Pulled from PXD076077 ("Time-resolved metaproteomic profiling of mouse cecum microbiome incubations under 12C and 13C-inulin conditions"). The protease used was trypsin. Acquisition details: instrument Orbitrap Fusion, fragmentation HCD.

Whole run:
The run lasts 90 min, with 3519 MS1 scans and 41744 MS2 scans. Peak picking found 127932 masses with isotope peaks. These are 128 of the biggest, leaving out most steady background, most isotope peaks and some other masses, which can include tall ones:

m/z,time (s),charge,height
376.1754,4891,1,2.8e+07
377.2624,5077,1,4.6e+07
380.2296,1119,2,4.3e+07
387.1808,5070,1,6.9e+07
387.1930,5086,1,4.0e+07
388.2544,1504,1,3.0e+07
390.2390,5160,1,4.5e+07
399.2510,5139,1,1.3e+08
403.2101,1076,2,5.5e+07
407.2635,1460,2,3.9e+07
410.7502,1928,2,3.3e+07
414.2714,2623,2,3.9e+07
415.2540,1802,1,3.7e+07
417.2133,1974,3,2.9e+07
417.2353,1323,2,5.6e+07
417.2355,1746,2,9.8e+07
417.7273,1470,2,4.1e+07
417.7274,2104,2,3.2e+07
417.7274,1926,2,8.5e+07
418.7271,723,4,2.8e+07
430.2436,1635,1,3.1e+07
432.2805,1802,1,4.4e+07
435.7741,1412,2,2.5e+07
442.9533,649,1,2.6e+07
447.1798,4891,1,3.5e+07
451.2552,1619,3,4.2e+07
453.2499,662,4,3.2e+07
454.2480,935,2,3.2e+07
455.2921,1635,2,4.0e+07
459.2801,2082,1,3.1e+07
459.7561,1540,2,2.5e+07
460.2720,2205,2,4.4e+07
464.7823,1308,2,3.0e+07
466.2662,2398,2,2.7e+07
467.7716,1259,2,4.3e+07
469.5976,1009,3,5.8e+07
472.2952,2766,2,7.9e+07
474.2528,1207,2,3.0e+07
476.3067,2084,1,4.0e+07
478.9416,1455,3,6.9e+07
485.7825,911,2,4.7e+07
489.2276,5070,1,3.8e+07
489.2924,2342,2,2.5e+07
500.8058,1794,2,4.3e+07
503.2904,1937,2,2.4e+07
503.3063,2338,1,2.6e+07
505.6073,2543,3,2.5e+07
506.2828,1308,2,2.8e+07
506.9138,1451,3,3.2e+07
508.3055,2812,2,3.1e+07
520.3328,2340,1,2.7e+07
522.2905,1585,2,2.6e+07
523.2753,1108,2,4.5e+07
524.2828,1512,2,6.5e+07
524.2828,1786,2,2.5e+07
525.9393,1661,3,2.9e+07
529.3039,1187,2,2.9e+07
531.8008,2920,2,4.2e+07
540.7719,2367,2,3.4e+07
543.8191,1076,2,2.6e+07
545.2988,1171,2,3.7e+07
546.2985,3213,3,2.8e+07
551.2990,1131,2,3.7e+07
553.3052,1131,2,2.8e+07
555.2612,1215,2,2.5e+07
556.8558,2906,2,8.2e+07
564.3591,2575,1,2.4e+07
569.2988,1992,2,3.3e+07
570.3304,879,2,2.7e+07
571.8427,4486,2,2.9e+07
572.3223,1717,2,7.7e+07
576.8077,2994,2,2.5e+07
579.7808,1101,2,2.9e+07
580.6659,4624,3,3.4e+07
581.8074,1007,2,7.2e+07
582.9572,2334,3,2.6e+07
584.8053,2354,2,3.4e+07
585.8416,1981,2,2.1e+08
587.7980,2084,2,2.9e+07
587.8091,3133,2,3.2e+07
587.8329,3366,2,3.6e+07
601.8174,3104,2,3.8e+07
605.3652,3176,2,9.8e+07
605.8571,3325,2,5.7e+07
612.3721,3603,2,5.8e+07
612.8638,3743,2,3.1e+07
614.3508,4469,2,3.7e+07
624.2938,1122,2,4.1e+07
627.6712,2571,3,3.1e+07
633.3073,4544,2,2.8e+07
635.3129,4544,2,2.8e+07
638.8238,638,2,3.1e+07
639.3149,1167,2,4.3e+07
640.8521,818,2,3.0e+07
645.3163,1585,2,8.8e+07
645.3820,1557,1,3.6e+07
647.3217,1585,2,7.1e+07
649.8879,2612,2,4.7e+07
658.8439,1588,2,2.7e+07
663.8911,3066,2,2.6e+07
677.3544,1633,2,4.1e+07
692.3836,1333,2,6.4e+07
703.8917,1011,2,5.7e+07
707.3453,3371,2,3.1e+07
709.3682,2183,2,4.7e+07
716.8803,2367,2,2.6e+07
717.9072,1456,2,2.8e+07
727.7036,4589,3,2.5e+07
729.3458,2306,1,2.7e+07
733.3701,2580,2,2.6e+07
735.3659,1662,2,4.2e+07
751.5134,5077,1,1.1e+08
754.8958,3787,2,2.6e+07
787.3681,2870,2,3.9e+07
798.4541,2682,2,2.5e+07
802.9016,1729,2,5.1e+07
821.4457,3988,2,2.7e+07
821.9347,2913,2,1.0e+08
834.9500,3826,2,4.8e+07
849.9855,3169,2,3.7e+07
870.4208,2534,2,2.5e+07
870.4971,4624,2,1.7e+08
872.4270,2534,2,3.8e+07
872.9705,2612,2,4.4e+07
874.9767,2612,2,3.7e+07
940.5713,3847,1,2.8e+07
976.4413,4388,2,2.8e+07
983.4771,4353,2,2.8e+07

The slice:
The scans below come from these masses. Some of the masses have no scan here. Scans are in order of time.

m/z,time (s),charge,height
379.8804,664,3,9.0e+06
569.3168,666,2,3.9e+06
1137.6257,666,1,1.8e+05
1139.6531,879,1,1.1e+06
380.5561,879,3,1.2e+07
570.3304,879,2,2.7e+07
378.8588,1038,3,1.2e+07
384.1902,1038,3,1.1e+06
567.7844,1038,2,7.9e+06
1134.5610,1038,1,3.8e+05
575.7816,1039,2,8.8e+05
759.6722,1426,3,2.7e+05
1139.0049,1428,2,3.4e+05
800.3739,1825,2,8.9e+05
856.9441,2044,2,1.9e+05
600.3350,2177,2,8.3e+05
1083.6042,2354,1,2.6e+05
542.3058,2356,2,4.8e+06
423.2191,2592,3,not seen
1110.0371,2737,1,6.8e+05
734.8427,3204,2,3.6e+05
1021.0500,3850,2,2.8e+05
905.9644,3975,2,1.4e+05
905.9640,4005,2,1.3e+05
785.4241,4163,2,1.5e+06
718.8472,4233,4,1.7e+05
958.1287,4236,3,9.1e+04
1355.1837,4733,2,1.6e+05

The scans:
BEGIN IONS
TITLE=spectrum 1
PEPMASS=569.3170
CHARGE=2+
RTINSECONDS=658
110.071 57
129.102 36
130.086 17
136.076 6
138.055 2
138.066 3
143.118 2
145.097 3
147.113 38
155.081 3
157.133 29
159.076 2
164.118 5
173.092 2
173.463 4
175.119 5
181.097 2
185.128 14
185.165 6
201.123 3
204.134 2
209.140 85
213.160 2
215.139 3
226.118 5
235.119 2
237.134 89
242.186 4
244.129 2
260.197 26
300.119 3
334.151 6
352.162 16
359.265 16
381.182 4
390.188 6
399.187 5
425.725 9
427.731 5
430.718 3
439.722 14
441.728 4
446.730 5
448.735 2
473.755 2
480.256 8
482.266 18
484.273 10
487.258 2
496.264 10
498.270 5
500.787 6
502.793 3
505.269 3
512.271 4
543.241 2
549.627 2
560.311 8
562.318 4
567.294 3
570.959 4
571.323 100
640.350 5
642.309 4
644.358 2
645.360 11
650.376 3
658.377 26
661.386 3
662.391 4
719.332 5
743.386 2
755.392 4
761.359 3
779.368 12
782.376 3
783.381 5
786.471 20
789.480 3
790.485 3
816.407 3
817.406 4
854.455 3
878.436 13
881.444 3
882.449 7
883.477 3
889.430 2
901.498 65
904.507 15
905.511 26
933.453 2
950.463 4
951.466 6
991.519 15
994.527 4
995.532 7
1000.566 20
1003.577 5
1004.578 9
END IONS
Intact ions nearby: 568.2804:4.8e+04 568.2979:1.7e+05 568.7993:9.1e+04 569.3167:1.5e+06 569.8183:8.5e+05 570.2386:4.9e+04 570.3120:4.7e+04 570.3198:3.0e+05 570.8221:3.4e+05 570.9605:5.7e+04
Peptide: HVDKPSDVLK (almost certain, 99%)
Ion assignments: 147.113 -> y1 | 260.197 -> y2 | 359.265 -> y3 | 658.377 -> y6 | 786.471 -> y7 | 901.498 -> y8 | 1000.566 -> y9 | 500.787 -> y9++ | 237.134 -> b2 | 352.162 -> b3 | 480.256 -> b4 | 779.368 -> b7 | 390.188 -> b7++ | 878.436 -> b8 | 439.722 -> b8++ | 991.519 -> b9 | 496.264 -> b9++ | 129.102 -> y1-H2O | 130.086 -> y1-NH3 | 242.186 -> y2-H2O | 334.151 -> b3-H2O | 761.359 -> b7-H2O | 381.182 -> b7-H2O++ | 430.718 -> b8-H2O++ | 487.258 -> b9-H2O++ | 209.140 -> a2 | 560.311 -> p-H2O++ | 185.165 -> internal VL-CO | 213.160 -> internal VL | 244.129 -> internal DK | 300.119 -> internal PSD | 399.187 -> internal PSDV | 512.271 -> internal PSDVL | 110.071 -> immonium H

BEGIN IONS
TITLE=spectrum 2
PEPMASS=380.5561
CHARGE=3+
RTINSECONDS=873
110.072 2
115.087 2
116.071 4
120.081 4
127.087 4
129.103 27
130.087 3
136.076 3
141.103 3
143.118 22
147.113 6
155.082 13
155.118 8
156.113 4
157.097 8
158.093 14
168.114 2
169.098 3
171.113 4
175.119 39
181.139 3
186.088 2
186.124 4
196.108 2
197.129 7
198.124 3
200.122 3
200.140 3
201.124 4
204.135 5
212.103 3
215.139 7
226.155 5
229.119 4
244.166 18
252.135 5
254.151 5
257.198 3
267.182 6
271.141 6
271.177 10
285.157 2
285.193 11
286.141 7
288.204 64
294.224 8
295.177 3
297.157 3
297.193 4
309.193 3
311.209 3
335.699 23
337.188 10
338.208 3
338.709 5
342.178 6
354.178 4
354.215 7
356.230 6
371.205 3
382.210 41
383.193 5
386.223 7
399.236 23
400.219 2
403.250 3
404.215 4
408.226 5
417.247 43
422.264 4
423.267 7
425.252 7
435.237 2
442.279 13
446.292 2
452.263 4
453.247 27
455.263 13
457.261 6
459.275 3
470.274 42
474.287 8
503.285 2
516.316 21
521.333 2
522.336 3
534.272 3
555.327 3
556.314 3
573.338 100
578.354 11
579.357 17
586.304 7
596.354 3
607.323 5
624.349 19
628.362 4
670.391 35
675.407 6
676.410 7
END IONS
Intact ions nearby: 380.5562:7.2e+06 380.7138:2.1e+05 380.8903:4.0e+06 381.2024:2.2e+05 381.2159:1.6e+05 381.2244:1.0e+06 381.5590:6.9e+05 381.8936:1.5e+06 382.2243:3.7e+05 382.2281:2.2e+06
Peptide: KGVNAPGVEIR (almost certain, 99%)
Ion assignments: 175.119 -> y1 | 288.204 -> y2 | 417.247 -> y3 | 516.316 -> y4 | 573.338 -> y5 | 670.391 -> y6 | 335.699 -> y6++ | 186.124 -> b2 | 285.193 -> b3 | 399.236 -> b4 | 200.122 -> b4++ | 470.274 -> b5 | 624.349 -> b7 | 158.093 -> y1-NH3 | 271.177 -> y2-NH3 | 400.219 -> y3-NH3 | 555.327 -> y5-H2O | 556.314 -> y5-NH3 | 168.114 -> b2-H2O | 169.098 -> b2-NH3 | 267.182 -> b3-H2O | 382.210 -> b4-NH3 | 452.263 -> b5-H2O | 453.247 -> b5-NH3 | 607.323 -> b7-NH3 | 257.198 -> a3 | 442.279 -> a5 | 596.354 -> a7 | 127.087 -> internal PG-CO | 129.103 -> internal GV-CO | 155.082 -> internal PG | 157.097 -> internal GV | 186.088 -> internal NA | 201.124 -> internal VE-CO | 229.119 -> internal VE | 254.151 -> internal PGV | 271.141 -> internal GVN | 285.157 -> internal VNA | 286.141 -> internal GVE | 342.178 -> internal GVNA | 383.193 -> internal PGVE

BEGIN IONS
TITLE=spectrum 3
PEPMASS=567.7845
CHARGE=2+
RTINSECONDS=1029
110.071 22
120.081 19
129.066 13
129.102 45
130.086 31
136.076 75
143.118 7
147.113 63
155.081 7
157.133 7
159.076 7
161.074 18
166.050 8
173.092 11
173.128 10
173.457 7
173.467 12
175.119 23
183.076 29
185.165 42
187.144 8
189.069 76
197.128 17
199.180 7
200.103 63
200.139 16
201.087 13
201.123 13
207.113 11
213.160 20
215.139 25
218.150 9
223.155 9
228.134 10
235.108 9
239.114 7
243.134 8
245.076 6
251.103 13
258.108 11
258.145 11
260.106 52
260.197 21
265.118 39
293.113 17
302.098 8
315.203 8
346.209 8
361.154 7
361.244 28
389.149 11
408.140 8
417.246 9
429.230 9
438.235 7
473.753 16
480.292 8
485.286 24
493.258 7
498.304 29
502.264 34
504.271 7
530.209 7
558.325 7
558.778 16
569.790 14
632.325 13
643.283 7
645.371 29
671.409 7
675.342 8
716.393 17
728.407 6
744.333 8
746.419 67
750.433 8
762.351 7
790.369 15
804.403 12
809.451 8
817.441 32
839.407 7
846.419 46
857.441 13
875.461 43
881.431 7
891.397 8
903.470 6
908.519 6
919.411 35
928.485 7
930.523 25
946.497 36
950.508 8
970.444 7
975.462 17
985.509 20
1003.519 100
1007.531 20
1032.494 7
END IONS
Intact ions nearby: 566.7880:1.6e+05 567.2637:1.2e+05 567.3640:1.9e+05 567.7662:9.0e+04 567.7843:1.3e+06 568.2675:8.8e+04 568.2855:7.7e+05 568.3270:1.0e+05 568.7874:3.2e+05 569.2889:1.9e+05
Peptide: MGAETFHTLK (almost certain, 99%)
Ion assignments: 147.113 -> y1 | 260.197 -> y2 | 361.244 -> y3 | 498.304 -> y4 | 645.371 -> y5 | 746.419 -> y6 | 875.461 -> y7 | 438.235 -> y7++ | 946.497 -> y8 | 473.753 -> y8++ | 1003.519 -> y9 | 502.264 -> y9++ | 189.069 -> b2 | 260.106 -> b3 | 389.149 -> b4 | 129.102 -> y1-H2O | 130.086 -> y1-NH3 | 480.292 -> y4-H2O | 728.407 -> y6-H2O | 429.230 -> y7-H2O++ | 928.485 -> y8-H2O | 985.509 -> y9-H2O | 493.258 -> y9-H2O++ | 970.444 -> b9-H2O | 161.074 -> a2 | 361.154 -> a4 | 558.778 -> p-H2O++ | 129.066 -> internal GA | 173.092 -> internal AE-CO | 183.076 -> internal AE-H2O | 187.144 -> internal TL-CO | 197.128 -> internal TL-H2O | 201.087 -> internal AE | 215.139 -> internal TL | 239.114 -> internal HT | 258.108 -> internal GAE | 110.071 -> immonium H | 120.081 -> immonium F
Looks chimeric with: VLEDNSALDR, 2+, precursor 566.28. Ions: 175.119 -> y1 | 213.160 -> b2 | 675.342 -> y6 | 790.369 -> y7 | 919.411 -> y8 | 1032.494 -> y9

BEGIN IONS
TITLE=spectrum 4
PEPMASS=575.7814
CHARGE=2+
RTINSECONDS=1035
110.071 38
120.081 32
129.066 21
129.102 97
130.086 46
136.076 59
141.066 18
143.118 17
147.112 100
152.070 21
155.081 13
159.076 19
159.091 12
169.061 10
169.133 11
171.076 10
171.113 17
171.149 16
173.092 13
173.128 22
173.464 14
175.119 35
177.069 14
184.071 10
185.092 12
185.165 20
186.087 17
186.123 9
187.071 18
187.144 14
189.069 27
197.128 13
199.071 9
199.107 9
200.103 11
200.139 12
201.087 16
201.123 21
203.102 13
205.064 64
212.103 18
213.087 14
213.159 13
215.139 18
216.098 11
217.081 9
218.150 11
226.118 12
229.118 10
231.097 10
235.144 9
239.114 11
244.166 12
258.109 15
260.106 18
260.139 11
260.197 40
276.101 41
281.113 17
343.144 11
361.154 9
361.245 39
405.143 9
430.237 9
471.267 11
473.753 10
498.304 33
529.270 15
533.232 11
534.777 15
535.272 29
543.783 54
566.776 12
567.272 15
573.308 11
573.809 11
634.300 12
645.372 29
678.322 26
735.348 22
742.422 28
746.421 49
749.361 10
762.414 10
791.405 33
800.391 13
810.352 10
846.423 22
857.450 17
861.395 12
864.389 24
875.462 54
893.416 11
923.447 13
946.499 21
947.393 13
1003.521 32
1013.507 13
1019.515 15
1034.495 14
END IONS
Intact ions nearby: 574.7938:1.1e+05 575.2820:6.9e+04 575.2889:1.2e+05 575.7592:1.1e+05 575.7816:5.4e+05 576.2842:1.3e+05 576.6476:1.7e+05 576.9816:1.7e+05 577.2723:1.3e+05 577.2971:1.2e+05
Relative to scan 3, the neutral mass is about 15.99 Da heavier. The peaks in common include that scan's y3, y4, y5, y6, y7, y8, y8++ and y9. Shifted by that mass: scan 3's b2 to 205.064, b3 to 276.101, b4 to 405.143.
Peptide: M[Oxidation]GAETFHTLK (almost certain, 99%)
Ion assignments: 147.112 -> y1 | 260.197 -> y2 | 361.245 -> y3 | 498.304 -> y4 | 645.372 -> y5 | 746.421 -> y6 | 875.462 -> y7 | 946.499 -> y8 | 473.753 -> y8++ | 1003.521 -> y9 | 205.064 -> b2 | 276.101 -> b3 | 405.143 -> b4 | 129.102 -> y1-H2O | 130.086 -> y1-NH3 | 857.450 -> y7-H2O | 141.066 -> b2-CH4SO | 212.103 -> b3-CH4SO | 177.069 -> a2 | 543.783 -> p-CH4SO++ | 566.776 -> p-H2O++ | 567.272 -> p-NH3++ | 258.109 -> internal GAE | 110.071 -> immonium H | 120.081 -> immonium F

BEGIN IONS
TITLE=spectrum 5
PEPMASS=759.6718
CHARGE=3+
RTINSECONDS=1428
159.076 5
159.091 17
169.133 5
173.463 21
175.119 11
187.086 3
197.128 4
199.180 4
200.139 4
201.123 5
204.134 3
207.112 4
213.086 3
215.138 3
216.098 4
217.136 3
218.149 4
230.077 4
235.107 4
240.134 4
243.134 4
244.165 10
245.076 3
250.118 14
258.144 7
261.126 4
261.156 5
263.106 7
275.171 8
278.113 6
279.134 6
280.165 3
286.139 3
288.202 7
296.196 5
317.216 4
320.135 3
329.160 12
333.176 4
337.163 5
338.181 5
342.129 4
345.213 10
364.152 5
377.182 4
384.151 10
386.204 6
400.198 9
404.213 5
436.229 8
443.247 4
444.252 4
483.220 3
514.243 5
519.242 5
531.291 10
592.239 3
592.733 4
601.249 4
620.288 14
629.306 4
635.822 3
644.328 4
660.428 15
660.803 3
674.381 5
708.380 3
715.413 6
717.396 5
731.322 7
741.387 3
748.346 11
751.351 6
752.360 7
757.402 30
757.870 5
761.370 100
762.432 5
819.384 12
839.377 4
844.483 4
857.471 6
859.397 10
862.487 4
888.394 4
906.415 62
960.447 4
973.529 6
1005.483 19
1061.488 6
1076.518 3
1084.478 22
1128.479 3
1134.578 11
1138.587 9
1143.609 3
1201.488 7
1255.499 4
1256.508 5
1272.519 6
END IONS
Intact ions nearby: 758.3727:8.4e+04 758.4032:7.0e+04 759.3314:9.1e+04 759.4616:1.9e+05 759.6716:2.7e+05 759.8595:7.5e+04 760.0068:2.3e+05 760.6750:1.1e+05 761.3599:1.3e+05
Peptide: AAWANTNNENDAVSAQTDEQK (almost certain, 99%)
Ion assignments: 275.171 -> y2 | 404.213 -> y3 | 519.242 -> y4 | 620.288 -> y5 | 748.346 -> y6 | 819.384 -> y7 | 906.415 -> y8 | 1005.483 -> y9 | 1076.518 -> y10 | 329.160 -> b3 | 400.198 -> b4 | 514.243 -> b5 | 1201.488 -> b11 | 1272.519 -> b12 | 258.144 -> y2-NH3 | 386.204 -> y3-H2O | 731.322 -> y6-NH3 | 1255.499 -> b12-NH3 | 286.139 -> internal DAV | 159.091 -> immonium W | 1256.508 -> b12-NH3 isotope

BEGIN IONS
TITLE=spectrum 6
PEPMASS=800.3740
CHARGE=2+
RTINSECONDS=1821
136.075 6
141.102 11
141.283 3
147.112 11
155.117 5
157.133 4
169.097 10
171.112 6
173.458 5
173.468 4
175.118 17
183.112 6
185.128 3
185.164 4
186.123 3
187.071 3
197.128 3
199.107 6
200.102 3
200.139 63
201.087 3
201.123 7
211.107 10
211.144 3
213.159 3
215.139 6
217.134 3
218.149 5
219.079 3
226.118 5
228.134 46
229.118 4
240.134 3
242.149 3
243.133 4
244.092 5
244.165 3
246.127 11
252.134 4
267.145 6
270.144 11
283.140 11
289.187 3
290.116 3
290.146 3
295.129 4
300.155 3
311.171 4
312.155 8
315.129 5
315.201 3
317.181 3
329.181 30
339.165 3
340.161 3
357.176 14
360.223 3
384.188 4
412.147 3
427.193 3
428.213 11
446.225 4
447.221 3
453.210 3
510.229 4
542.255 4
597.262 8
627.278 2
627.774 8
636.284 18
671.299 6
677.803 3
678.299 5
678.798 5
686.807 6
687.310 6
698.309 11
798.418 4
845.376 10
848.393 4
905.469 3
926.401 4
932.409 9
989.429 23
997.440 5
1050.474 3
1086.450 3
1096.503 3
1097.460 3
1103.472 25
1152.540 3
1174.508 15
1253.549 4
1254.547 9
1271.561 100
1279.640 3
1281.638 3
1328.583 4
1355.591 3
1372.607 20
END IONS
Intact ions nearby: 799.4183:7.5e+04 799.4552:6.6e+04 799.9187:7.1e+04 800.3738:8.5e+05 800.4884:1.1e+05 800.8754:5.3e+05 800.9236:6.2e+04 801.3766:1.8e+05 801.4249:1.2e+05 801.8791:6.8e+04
Peptide: NITPANGSFTSGYDR (almost certain, 99%)
Ion assignments: 175.118 -> y1 | 290.146 -> y2 | 453.210 -> y3 | 510.229 -> y4 | 597.262 -> y5 | 698.309 -> y6 | 845.376 -> y7 | 932.409 -> y8 | 989.429 -> y9 | 1103.472 -> y10 | 1174.508 -> y11 | 1271.561 -> y12 | 636.284 -> y12++ | 1372.607 -> y13 | 686.807 -> y13++ | 228.134 -> b2 | 329.181 -> b3 | 1086.450 -> y10-NH3 | 1253.549 -> y12-H2O | 627.278 -> y12-H2O++ | 627.774 -> y12-NH3++ | 1355.591 -> y13-NH3 | 677.803 -> y13-H2O++ | 678.299 -> y13-NH3++ | 211.107 -> b2-NH3 | 311.171 -> b3-H2O | 312.155 -> b3-NH3 | 200.139 -> a2 | 141.102 -> internal PA-CO | 169.097 -> internal PA | 171.112 -> internal TP-CO | 197.128 -> internal IT-H2O | 199.107 -> internal TP | 215.139 -> internal IT | 252.134 -> internal TPA-H2O | 270.144 -> internal TPA | 283.140 -> internal PAN | 340.161 -> internal PANG | 384.188 -> internal TPAN | 427.193 -> internal PANGS | 136.075 -> immonium Y | 678.798 -> y13-NH3++ isotope | 687.310 -> y13++ isotope

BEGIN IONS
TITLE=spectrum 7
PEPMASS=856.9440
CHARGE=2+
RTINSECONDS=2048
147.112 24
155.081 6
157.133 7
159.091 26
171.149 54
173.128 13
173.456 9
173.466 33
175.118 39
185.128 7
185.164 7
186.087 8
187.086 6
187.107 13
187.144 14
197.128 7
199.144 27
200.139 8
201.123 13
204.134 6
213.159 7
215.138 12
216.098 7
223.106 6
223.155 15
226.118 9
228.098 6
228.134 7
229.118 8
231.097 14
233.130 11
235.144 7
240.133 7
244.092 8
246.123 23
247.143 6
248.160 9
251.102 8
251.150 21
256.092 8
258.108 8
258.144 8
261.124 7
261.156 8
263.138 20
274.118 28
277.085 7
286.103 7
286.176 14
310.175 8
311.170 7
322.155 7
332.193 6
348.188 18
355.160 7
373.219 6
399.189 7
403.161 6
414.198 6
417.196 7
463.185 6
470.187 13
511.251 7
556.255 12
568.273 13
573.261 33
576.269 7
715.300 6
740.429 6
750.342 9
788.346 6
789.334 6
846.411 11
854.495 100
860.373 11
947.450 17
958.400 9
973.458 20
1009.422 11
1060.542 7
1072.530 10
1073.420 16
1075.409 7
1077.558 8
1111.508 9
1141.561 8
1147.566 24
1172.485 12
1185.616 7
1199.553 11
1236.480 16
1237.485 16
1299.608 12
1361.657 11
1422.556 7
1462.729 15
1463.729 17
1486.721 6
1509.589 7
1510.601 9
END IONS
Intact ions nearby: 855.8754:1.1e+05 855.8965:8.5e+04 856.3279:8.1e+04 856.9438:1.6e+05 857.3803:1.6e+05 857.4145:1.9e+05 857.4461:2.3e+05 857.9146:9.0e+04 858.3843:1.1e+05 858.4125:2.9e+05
Peptide: KVNADLVLATDPDADR (highly likely, 90%)
Ion assignments: 175.118 -> y1 | 573.261 -> y5 | 789.334 -> y7 | 860.373 -> y8 | 973.458 -> y9 | 1072.530 -> y10 | 1185.616 -> y11 | 740.429 -> b7 | 511.251 -> b5-NH3

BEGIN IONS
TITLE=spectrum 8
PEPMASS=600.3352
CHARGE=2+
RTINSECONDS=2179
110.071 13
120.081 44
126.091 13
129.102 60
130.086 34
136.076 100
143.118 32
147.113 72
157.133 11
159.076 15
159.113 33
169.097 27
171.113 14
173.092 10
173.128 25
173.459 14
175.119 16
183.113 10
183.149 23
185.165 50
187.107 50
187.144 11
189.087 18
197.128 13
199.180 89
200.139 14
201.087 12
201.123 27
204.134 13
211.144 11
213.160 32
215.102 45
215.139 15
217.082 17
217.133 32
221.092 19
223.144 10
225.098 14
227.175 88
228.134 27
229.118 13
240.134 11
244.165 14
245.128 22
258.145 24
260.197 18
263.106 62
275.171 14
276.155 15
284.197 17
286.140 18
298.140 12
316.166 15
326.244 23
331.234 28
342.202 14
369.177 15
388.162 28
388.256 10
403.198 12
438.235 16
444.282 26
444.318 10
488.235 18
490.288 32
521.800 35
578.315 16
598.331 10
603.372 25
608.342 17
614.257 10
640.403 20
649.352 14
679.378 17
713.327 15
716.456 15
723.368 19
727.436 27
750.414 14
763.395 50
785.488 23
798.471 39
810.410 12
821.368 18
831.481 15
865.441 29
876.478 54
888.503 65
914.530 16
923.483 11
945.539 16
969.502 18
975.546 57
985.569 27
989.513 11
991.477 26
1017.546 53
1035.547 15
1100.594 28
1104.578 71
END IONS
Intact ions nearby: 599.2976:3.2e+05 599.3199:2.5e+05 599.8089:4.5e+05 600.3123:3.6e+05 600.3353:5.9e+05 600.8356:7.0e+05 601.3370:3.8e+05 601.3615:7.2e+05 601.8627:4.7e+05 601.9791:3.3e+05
Peptide: VDAENNLIAIK (almost certain, 99%)
Ion assignments: 147.113 -> y1 | 260.197 -> y2 | 331.234 -> y3 | 444.318 -> y4 | 785.488 -> y7 | 914.530 -> y8 | 985.569 -> y9 | 1100.594 -> y10 | 215.102 -> b2 | 286.140 -> b3 | 129.102 -> y1-H2O | 130.086 -> y1-NH3 | 1035.547 -> b10-H2O | 187.107 -> a2 | 258.145 -> a3

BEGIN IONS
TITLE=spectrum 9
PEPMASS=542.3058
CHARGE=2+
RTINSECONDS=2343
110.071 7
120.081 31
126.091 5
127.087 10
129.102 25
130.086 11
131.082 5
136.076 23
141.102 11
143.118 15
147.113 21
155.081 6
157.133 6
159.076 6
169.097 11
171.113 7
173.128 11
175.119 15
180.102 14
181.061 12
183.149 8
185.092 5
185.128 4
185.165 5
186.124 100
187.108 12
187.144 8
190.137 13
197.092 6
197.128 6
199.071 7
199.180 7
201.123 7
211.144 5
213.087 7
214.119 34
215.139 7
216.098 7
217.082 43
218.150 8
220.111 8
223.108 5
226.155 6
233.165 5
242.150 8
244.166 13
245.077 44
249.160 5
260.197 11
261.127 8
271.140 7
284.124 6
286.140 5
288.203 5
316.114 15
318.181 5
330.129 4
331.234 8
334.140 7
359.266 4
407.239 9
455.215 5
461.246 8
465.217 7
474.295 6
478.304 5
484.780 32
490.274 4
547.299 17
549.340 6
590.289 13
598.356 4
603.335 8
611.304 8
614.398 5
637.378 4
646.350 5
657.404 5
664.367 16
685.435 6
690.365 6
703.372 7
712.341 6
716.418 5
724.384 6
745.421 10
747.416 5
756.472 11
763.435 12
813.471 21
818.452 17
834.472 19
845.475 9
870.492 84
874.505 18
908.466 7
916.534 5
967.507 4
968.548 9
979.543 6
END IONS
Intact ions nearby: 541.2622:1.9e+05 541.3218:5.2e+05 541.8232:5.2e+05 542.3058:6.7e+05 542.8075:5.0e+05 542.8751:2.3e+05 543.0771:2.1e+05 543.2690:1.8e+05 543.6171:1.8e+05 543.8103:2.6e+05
Peptide: NVGPIEDVIK (almost certain, 99%)
Ion assignments: 147.113 -> y1 | 260.197 -> y2 | 359.266 -> y3 | 474.295 -> y4 | 603.335 -> y5 | 716.418 -> y6 | 813.471 -> y7 | 407.239 -> y7++ | 870.492 -> y8 | 214.119 -> b2 | 271.140 -> b3 | 129.102 -> y1-H2O | 130.086 -> y1-NH3 | 197.092 -> b2-NH3 | 186.124 -> a2 | 455.215 -> internal PIED

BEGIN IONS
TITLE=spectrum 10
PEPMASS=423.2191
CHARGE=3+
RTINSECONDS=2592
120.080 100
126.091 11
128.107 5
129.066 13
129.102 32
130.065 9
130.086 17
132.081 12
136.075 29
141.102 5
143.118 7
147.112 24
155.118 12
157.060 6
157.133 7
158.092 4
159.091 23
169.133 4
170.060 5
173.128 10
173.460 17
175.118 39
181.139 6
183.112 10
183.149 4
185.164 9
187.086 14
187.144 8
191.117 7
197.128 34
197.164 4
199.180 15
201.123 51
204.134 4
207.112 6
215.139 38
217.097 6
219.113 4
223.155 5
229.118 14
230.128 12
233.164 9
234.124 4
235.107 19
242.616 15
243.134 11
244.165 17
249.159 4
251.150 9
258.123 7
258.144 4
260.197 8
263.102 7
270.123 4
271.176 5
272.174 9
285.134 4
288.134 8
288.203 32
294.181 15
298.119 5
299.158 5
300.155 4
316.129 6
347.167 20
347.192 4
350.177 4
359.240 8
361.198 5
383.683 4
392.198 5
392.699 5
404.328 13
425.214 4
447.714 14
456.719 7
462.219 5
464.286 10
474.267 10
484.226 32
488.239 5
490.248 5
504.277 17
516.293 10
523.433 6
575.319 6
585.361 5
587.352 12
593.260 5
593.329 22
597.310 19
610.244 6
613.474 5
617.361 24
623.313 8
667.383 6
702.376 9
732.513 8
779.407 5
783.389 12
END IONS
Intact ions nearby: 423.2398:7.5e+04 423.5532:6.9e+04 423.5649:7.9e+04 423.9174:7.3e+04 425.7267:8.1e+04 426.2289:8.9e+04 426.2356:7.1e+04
Peptide: EIIEWLHGDR (almost certain, 99%)
Ion assignments: 175.118 -> y1 | 347.167 -> y3 | 484.226 -> y4 | 242.616 -> y4++ | 597.310 -> y5 | 299.158 -> y5++ | 783.389 -> y6 | 392.198 -> y6++ | 456.719 -> y7++ | 243.134 -> b2 | 158.092 -> y1-NH3 | 383.683 -> y6-NH3++ | 447.714 -> y7-H2O++ | 215.139 -> a2 | 159.091 -> immonium W

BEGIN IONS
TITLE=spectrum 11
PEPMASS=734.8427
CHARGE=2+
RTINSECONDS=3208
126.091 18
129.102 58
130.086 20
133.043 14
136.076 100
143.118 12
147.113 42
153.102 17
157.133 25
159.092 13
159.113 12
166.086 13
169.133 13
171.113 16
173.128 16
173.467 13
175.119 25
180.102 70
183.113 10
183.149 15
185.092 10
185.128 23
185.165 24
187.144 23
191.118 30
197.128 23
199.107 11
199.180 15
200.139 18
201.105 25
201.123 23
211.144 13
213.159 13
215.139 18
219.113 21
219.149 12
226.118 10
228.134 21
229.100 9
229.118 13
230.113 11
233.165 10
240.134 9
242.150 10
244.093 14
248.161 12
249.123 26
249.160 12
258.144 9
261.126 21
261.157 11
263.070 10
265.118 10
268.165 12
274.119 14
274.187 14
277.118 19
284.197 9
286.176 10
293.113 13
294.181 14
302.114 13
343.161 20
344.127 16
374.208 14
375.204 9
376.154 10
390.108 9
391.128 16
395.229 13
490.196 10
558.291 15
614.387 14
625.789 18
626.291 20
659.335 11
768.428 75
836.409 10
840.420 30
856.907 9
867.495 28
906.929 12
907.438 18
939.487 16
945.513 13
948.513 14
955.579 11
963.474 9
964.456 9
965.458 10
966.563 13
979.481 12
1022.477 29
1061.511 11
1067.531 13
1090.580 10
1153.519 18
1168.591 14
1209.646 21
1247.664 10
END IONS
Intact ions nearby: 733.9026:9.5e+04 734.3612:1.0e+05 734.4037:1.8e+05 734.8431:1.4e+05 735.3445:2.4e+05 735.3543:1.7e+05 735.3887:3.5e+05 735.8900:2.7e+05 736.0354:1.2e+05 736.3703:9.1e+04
Peptide: unassigned

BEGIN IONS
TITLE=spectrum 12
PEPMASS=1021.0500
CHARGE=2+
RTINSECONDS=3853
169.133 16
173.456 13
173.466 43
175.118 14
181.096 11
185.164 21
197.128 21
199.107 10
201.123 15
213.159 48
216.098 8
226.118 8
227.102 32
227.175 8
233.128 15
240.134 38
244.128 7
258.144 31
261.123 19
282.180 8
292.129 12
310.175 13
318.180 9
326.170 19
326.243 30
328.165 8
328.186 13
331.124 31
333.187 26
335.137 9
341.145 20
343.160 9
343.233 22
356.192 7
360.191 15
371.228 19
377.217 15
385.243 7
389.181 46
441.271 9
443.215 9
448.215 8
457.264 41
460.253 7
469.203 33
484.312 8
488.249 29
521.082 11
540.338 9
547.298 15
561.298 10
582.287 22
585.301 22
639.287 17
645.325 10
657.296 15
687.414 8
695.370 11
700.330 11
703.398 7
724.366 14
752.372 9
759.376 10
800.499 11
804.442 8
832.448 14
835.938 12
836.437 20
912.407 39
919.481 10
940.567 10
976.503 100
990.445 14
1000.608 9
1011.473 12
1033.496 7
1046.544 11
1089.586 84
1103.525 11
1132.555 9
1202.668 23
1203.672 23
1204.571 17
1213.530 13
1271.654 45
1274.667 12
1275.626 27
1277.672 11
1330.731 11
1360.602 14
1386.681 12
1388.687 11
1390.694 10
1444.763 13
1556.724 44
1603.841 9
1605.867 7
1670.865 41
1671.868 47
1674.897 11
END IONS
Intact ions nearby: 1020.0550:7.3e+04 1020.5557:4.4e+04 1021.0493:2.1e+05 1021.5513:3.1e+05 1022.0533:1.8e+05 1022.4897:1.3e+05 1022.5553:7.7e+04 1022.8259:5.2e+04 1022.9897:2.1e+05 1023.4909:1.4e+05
Peptide: no confident match

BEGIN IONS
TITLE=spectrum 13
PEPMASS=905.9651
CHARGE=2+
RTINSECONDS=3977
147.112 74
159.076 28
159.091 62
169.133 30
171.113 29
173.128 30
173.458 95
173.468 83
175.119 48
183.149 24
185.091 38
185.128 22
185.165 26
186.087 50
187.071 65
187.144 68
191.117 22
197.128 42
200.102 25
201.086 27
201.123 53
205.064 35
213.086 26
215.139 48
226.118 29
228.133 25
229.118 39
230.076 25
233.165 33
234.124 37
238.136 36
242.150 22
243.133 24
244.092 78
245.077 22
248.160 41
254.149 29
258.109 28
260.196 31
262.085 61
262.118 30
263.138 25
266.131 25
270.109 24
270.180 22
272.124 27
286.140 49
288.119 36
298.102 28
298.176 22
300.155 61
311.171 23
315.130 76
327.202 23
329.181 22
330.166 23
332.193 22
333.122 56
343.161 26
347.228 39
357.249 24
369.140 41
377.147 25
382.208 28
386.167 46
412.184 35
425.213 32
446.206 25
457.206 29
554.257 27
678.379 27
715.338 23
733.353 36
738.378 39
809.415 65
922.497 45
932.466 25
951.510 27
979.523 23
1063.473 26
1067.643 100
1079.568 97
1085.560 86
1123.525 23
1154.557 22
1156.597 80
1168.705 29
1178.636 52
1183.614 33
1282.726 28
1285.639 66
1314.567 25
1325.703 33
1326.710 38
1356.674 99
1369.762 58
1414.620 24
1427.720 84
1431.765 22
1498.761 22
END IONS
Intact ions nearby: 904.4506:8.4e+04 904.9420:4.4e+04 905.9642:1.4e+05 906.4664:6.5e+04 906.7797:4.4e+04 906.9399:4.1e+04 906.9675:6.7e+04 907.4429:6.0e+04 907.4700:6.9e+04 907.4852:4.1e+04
Peptide: GEGELFVTADQAFVVTK (highly likely, 90%)
Ion assignments: 147.112 -> y1 | 248.160 -> y2 | 347.228 -> y3 | 1079.568 -> y10 | 1178.636 -> y11 | 1325.703 -> y12 | 187.071 -> b2 | 244.092 -> b3 | 159.076 -> a2 | 1326.710 -> y12 isotope
Looks chimeric with: ANEAAAEAYIAALEYSR, 2+, precursor 906.94. Ions: 175.119 -> y1 | 186.087 -> b2 | 315.130 -> b3 | 386.167 -> b4 | 425.213 -> y3 | 457.206 -> b5 | 554.257 -> y4 | 738.378 -> y6 | 809.415 -> y7 | 922.497 -> y8 | 1085.560 -> y9 | 1156.597 -> y10 | 1285.639 -> y11 | 1356.674 -> y12 | 1427.720 -> y13

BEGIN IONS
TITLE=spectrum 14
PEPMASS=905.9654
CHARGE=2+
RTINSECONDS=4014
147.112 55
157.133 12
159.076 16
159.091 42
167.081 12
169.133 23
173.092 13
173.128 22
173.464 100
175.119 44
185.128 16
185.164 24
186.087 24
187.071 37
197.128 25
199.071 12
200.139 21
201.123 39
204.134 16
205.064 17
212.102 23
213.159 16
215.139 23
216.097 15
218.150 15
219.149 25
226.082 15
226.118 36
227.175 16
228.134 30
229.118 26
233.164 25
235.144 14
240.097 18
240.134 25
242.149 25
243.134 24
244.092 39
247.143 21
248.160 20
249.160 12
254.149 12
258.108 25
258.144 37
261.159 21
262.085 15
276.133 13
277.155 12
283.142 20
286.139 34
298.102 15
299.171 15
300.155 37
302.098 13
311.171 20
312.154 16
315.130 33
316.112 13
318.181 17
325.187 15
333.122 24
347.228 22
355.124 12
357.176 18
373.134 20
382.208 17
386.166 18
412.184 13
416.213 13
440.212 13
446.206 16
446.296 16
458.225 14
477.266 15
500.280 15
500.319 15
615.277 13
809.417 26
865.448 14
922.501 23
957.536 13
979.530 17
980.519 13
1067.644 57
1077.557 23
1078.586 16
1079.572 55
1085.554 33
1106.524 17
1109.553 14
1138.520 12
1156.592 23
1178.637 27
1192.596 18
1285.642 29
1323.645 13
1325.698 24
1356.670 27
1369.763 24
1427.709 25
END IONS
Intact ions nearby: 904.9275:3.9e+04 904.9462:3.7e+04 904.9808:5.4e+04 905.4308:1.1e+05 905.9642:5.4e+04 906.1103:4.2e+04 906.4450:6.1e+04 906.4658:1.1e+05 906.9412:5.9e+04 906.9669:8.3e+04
Same precursor as scan 13. Shared peaks include scan 13's b2, b3, y1, y2, y3, y10, y11 and y12.
Peptide: GEGELFVTADQAFVVTK (almost certain, 99%)
Ion assignments: 147.112 -> y1 | 248.160 -> y2 | 347.228 -> y3 | 446.296 -> y4 | 1079.572 -> y10 | 1178.637 -> y11 | 1325.698 -> y12 | 187.071 -> b2 | 244.092 -> b3 | 373.134 -> b4 | 226.082 -> b3-H2O | 355.124 -> b4-H2O | 615.277 -> b6-H2O | 159.076 -> a2 | 216.097 -> a3
Looks chimeric with: ANEAAAEAYIAALEYSR, 2+, precursor 906.94. Ions: 175.119 -> y1 | 186.087 -> b2 | 315.130 -> b3 | 386.166 -> b4 | 809.417 -> y7 | 922.501 -> y8 | 1085.554 -> y9 | 1156.592 -> y10 | 1285.642 -> y11 | 1356.670 -> y12 | 1427.709 -> y13

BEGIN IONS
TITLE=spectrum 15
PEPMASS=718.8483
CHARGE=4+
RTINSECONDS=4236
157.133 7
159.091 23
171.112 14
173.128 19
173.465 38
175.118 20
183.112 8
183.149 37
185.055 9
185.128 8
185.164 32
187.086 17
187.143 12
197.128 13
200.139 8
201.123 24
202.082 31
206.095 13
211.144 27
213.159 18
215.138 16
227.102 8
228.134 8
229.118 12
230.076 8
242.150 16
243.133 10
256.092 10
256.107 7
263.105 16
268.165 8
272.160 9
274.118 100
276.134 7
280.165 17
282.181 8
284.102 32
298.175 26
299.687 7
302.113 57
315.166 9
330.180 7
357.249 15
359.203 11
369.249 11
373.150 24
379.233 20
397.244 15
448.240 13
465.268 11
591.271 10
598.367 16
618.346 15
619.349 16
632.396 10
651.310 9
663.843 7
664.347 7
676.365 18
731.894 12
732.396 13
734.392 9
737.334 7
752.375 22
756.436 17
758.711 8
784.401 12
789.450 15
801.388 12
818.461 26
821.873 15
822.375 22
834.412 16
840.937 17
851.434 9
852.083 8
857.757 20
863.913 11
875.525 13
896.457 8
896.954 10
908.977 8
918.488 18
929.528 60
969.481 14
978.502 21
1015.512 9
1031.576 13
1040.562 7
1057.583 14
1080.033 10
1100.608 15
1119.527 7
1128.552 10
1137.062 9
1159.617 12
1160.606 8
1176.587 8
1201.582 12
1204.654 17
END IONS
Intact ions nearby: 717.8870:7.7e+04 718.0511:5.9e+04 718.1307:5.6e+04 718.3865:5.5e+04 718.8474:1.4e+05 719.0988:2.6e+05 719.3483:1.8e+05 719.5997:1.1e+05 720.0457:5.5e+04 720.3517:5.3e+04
Peptide: DWAVENGATHYTHWFQPLTGITAEK (highly likely, 90%)
Ion assignments: 448.240 -> y4 | 618.346 -> y6 | 929.528 -> y9 | 465.268 -> y9++ | 1057.583 -> y10 | 1204.654 -> y11 | 896.457 -> y15++ | 1015.512 -> y17++ | 857.757 -> y23+++ | 302.113 -> b2 | 373.150 -> b3 | 272.160 -> y5-H2O++ | 1040.562 -> y10-NH3 | 284.102 -> b2-H2O | 274.118 -> a2 | 159.091 -> immonium W | 896.954 -> y15++ isotope

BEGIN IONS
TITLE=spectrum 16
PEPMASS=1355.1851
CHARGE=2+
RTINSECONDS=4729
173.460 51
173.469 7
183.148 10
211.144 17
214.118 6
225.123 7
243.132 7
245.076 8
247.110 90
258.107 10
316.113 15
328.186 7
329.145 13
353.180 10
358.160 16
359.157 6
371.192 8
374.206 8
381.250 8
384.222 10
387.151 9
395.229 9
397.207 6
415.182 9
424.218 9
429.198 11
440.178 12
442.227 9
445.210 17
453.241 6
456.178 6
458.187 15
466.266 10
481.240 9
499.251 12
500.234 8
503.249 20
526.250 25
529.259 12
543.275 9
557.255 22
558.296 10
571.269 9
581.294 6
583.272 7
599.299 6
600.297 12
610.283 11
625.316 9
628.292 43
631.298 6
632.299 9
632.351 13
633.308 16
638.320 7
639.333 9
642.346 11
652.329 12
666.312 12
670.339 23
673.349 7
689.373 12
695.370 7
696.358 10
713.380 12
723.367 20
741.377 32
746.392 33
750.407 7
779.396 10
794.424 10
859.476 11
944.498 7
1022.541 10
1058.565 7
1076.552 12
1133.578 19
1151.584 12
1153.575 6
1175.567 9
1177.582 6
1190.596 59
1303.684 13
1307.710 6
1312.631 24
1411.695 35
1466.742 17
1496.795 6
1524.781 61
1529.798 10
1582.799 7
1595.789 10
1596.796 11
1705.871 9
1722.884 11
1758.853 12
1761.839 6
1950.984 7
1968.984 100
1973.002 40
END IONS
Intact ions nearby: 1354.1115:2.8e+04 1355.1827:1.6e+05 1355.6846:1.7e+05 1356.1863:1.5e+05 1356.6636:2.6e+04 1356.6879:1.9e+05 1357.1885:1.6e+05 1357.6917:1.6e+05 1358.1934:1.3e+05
Peptide: AAADELGLPLYEYLGGPNAHVLPTPM (almost certain, 99%)
Ion assignments: 247.110 -> y2 | 445.210 -> y4 | 558.296 -> y5 | 794.424 -> y7 | 1076.552 -> y10 | 1133.578 -> y11 | 1190.596 -> y12 | 1303.684 -> y13 | 1466.742 -> y14 | 1595.789 -> y15 | 1758.853 -> y16 | 1968.984 -> y18 | 214.118 -> b3 | 329.145 -> b4 | 458.187 -> b5 | 571.269 -> b6 | 628.292 -> b7 | 741.377 -> b8 | 1950.984 -> y18-H2O | 440.178 -> b5-H2O | 610.283 -> b7-H2O | 723.367 -> b8-H2O | 543.275 -> a6 | 600.297 -> a7 | 713.380 -> a8 | 258.107 -> internal AAD | 316.113 -> internal ADE | 358.160 -> internal DEL | 374.206 -> internal PLY | 381.250 -> internal LGLP | 387.151 -> internal AADE | 415.182 -> internal DELG | 429.198 -> internal ADEL | 456.178 -> internal YEY | 503.249 -> internal PLYE | 632.351 -> internal PNAHVL | 666.312 -> internal PLYEY | 779.396 -> internal PLYEYL | 1596.796 -> y15 isotope

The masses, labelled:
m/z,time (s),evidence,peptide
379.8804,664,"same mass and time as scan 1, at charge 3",HVDKPSDVLK
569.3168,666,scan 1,HVDKPSDVLK
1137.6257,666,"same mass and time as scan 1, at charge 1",HVDKPSDVLK
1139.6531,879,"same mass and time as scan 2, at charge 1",KGVNAPGVEIR
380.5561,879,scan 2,KGVNAPGVEIR
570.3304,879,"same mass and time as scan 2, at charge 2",KGVNAPGVEIR
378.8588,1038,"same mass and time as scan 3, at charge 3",MGAETFHTLK
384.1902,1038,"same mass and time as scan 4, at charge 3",M[Oxidation]GAETFHTLK
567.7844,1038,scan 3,MGAETFHTLK
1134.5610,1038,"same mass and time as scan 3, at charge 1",MGAETFHTLK
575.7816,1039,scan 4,M[Oxidation]GAETFHTLK
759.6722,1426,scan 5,AAWANTNNENDAVSAQTDEQK
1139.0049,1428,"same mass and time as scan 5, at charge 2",AAWANTNNENDAVSAQTDEQK
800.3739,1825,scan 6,NITPANGSFTSGYDR
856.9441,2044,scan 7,KVNADLVLATDPDADR
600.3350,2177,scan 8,VDAENNLIAIK
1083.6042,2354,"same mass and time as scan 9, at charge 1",NVGPIEDVIK
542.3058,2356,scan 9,NVGPIEDVIK
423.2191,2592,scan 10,EIIEWLHGDR
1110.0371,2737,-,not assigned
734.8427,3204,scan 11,not assigned
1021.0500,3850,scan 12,not assigned
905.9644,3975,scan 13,GEGELFVTADQAFVVTK
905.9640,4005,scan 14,GEGELFVTADQAFVVTK
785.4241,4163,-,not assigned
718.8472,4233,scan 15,DWAVENGATHYTHWFQPLTGITAEK
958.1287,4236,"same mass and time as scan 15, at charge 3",DWAVENGATHYTHWFQPLTGITAEK
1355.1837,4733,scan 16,AAADELGLPLYEYLGGPNAHVLPTPM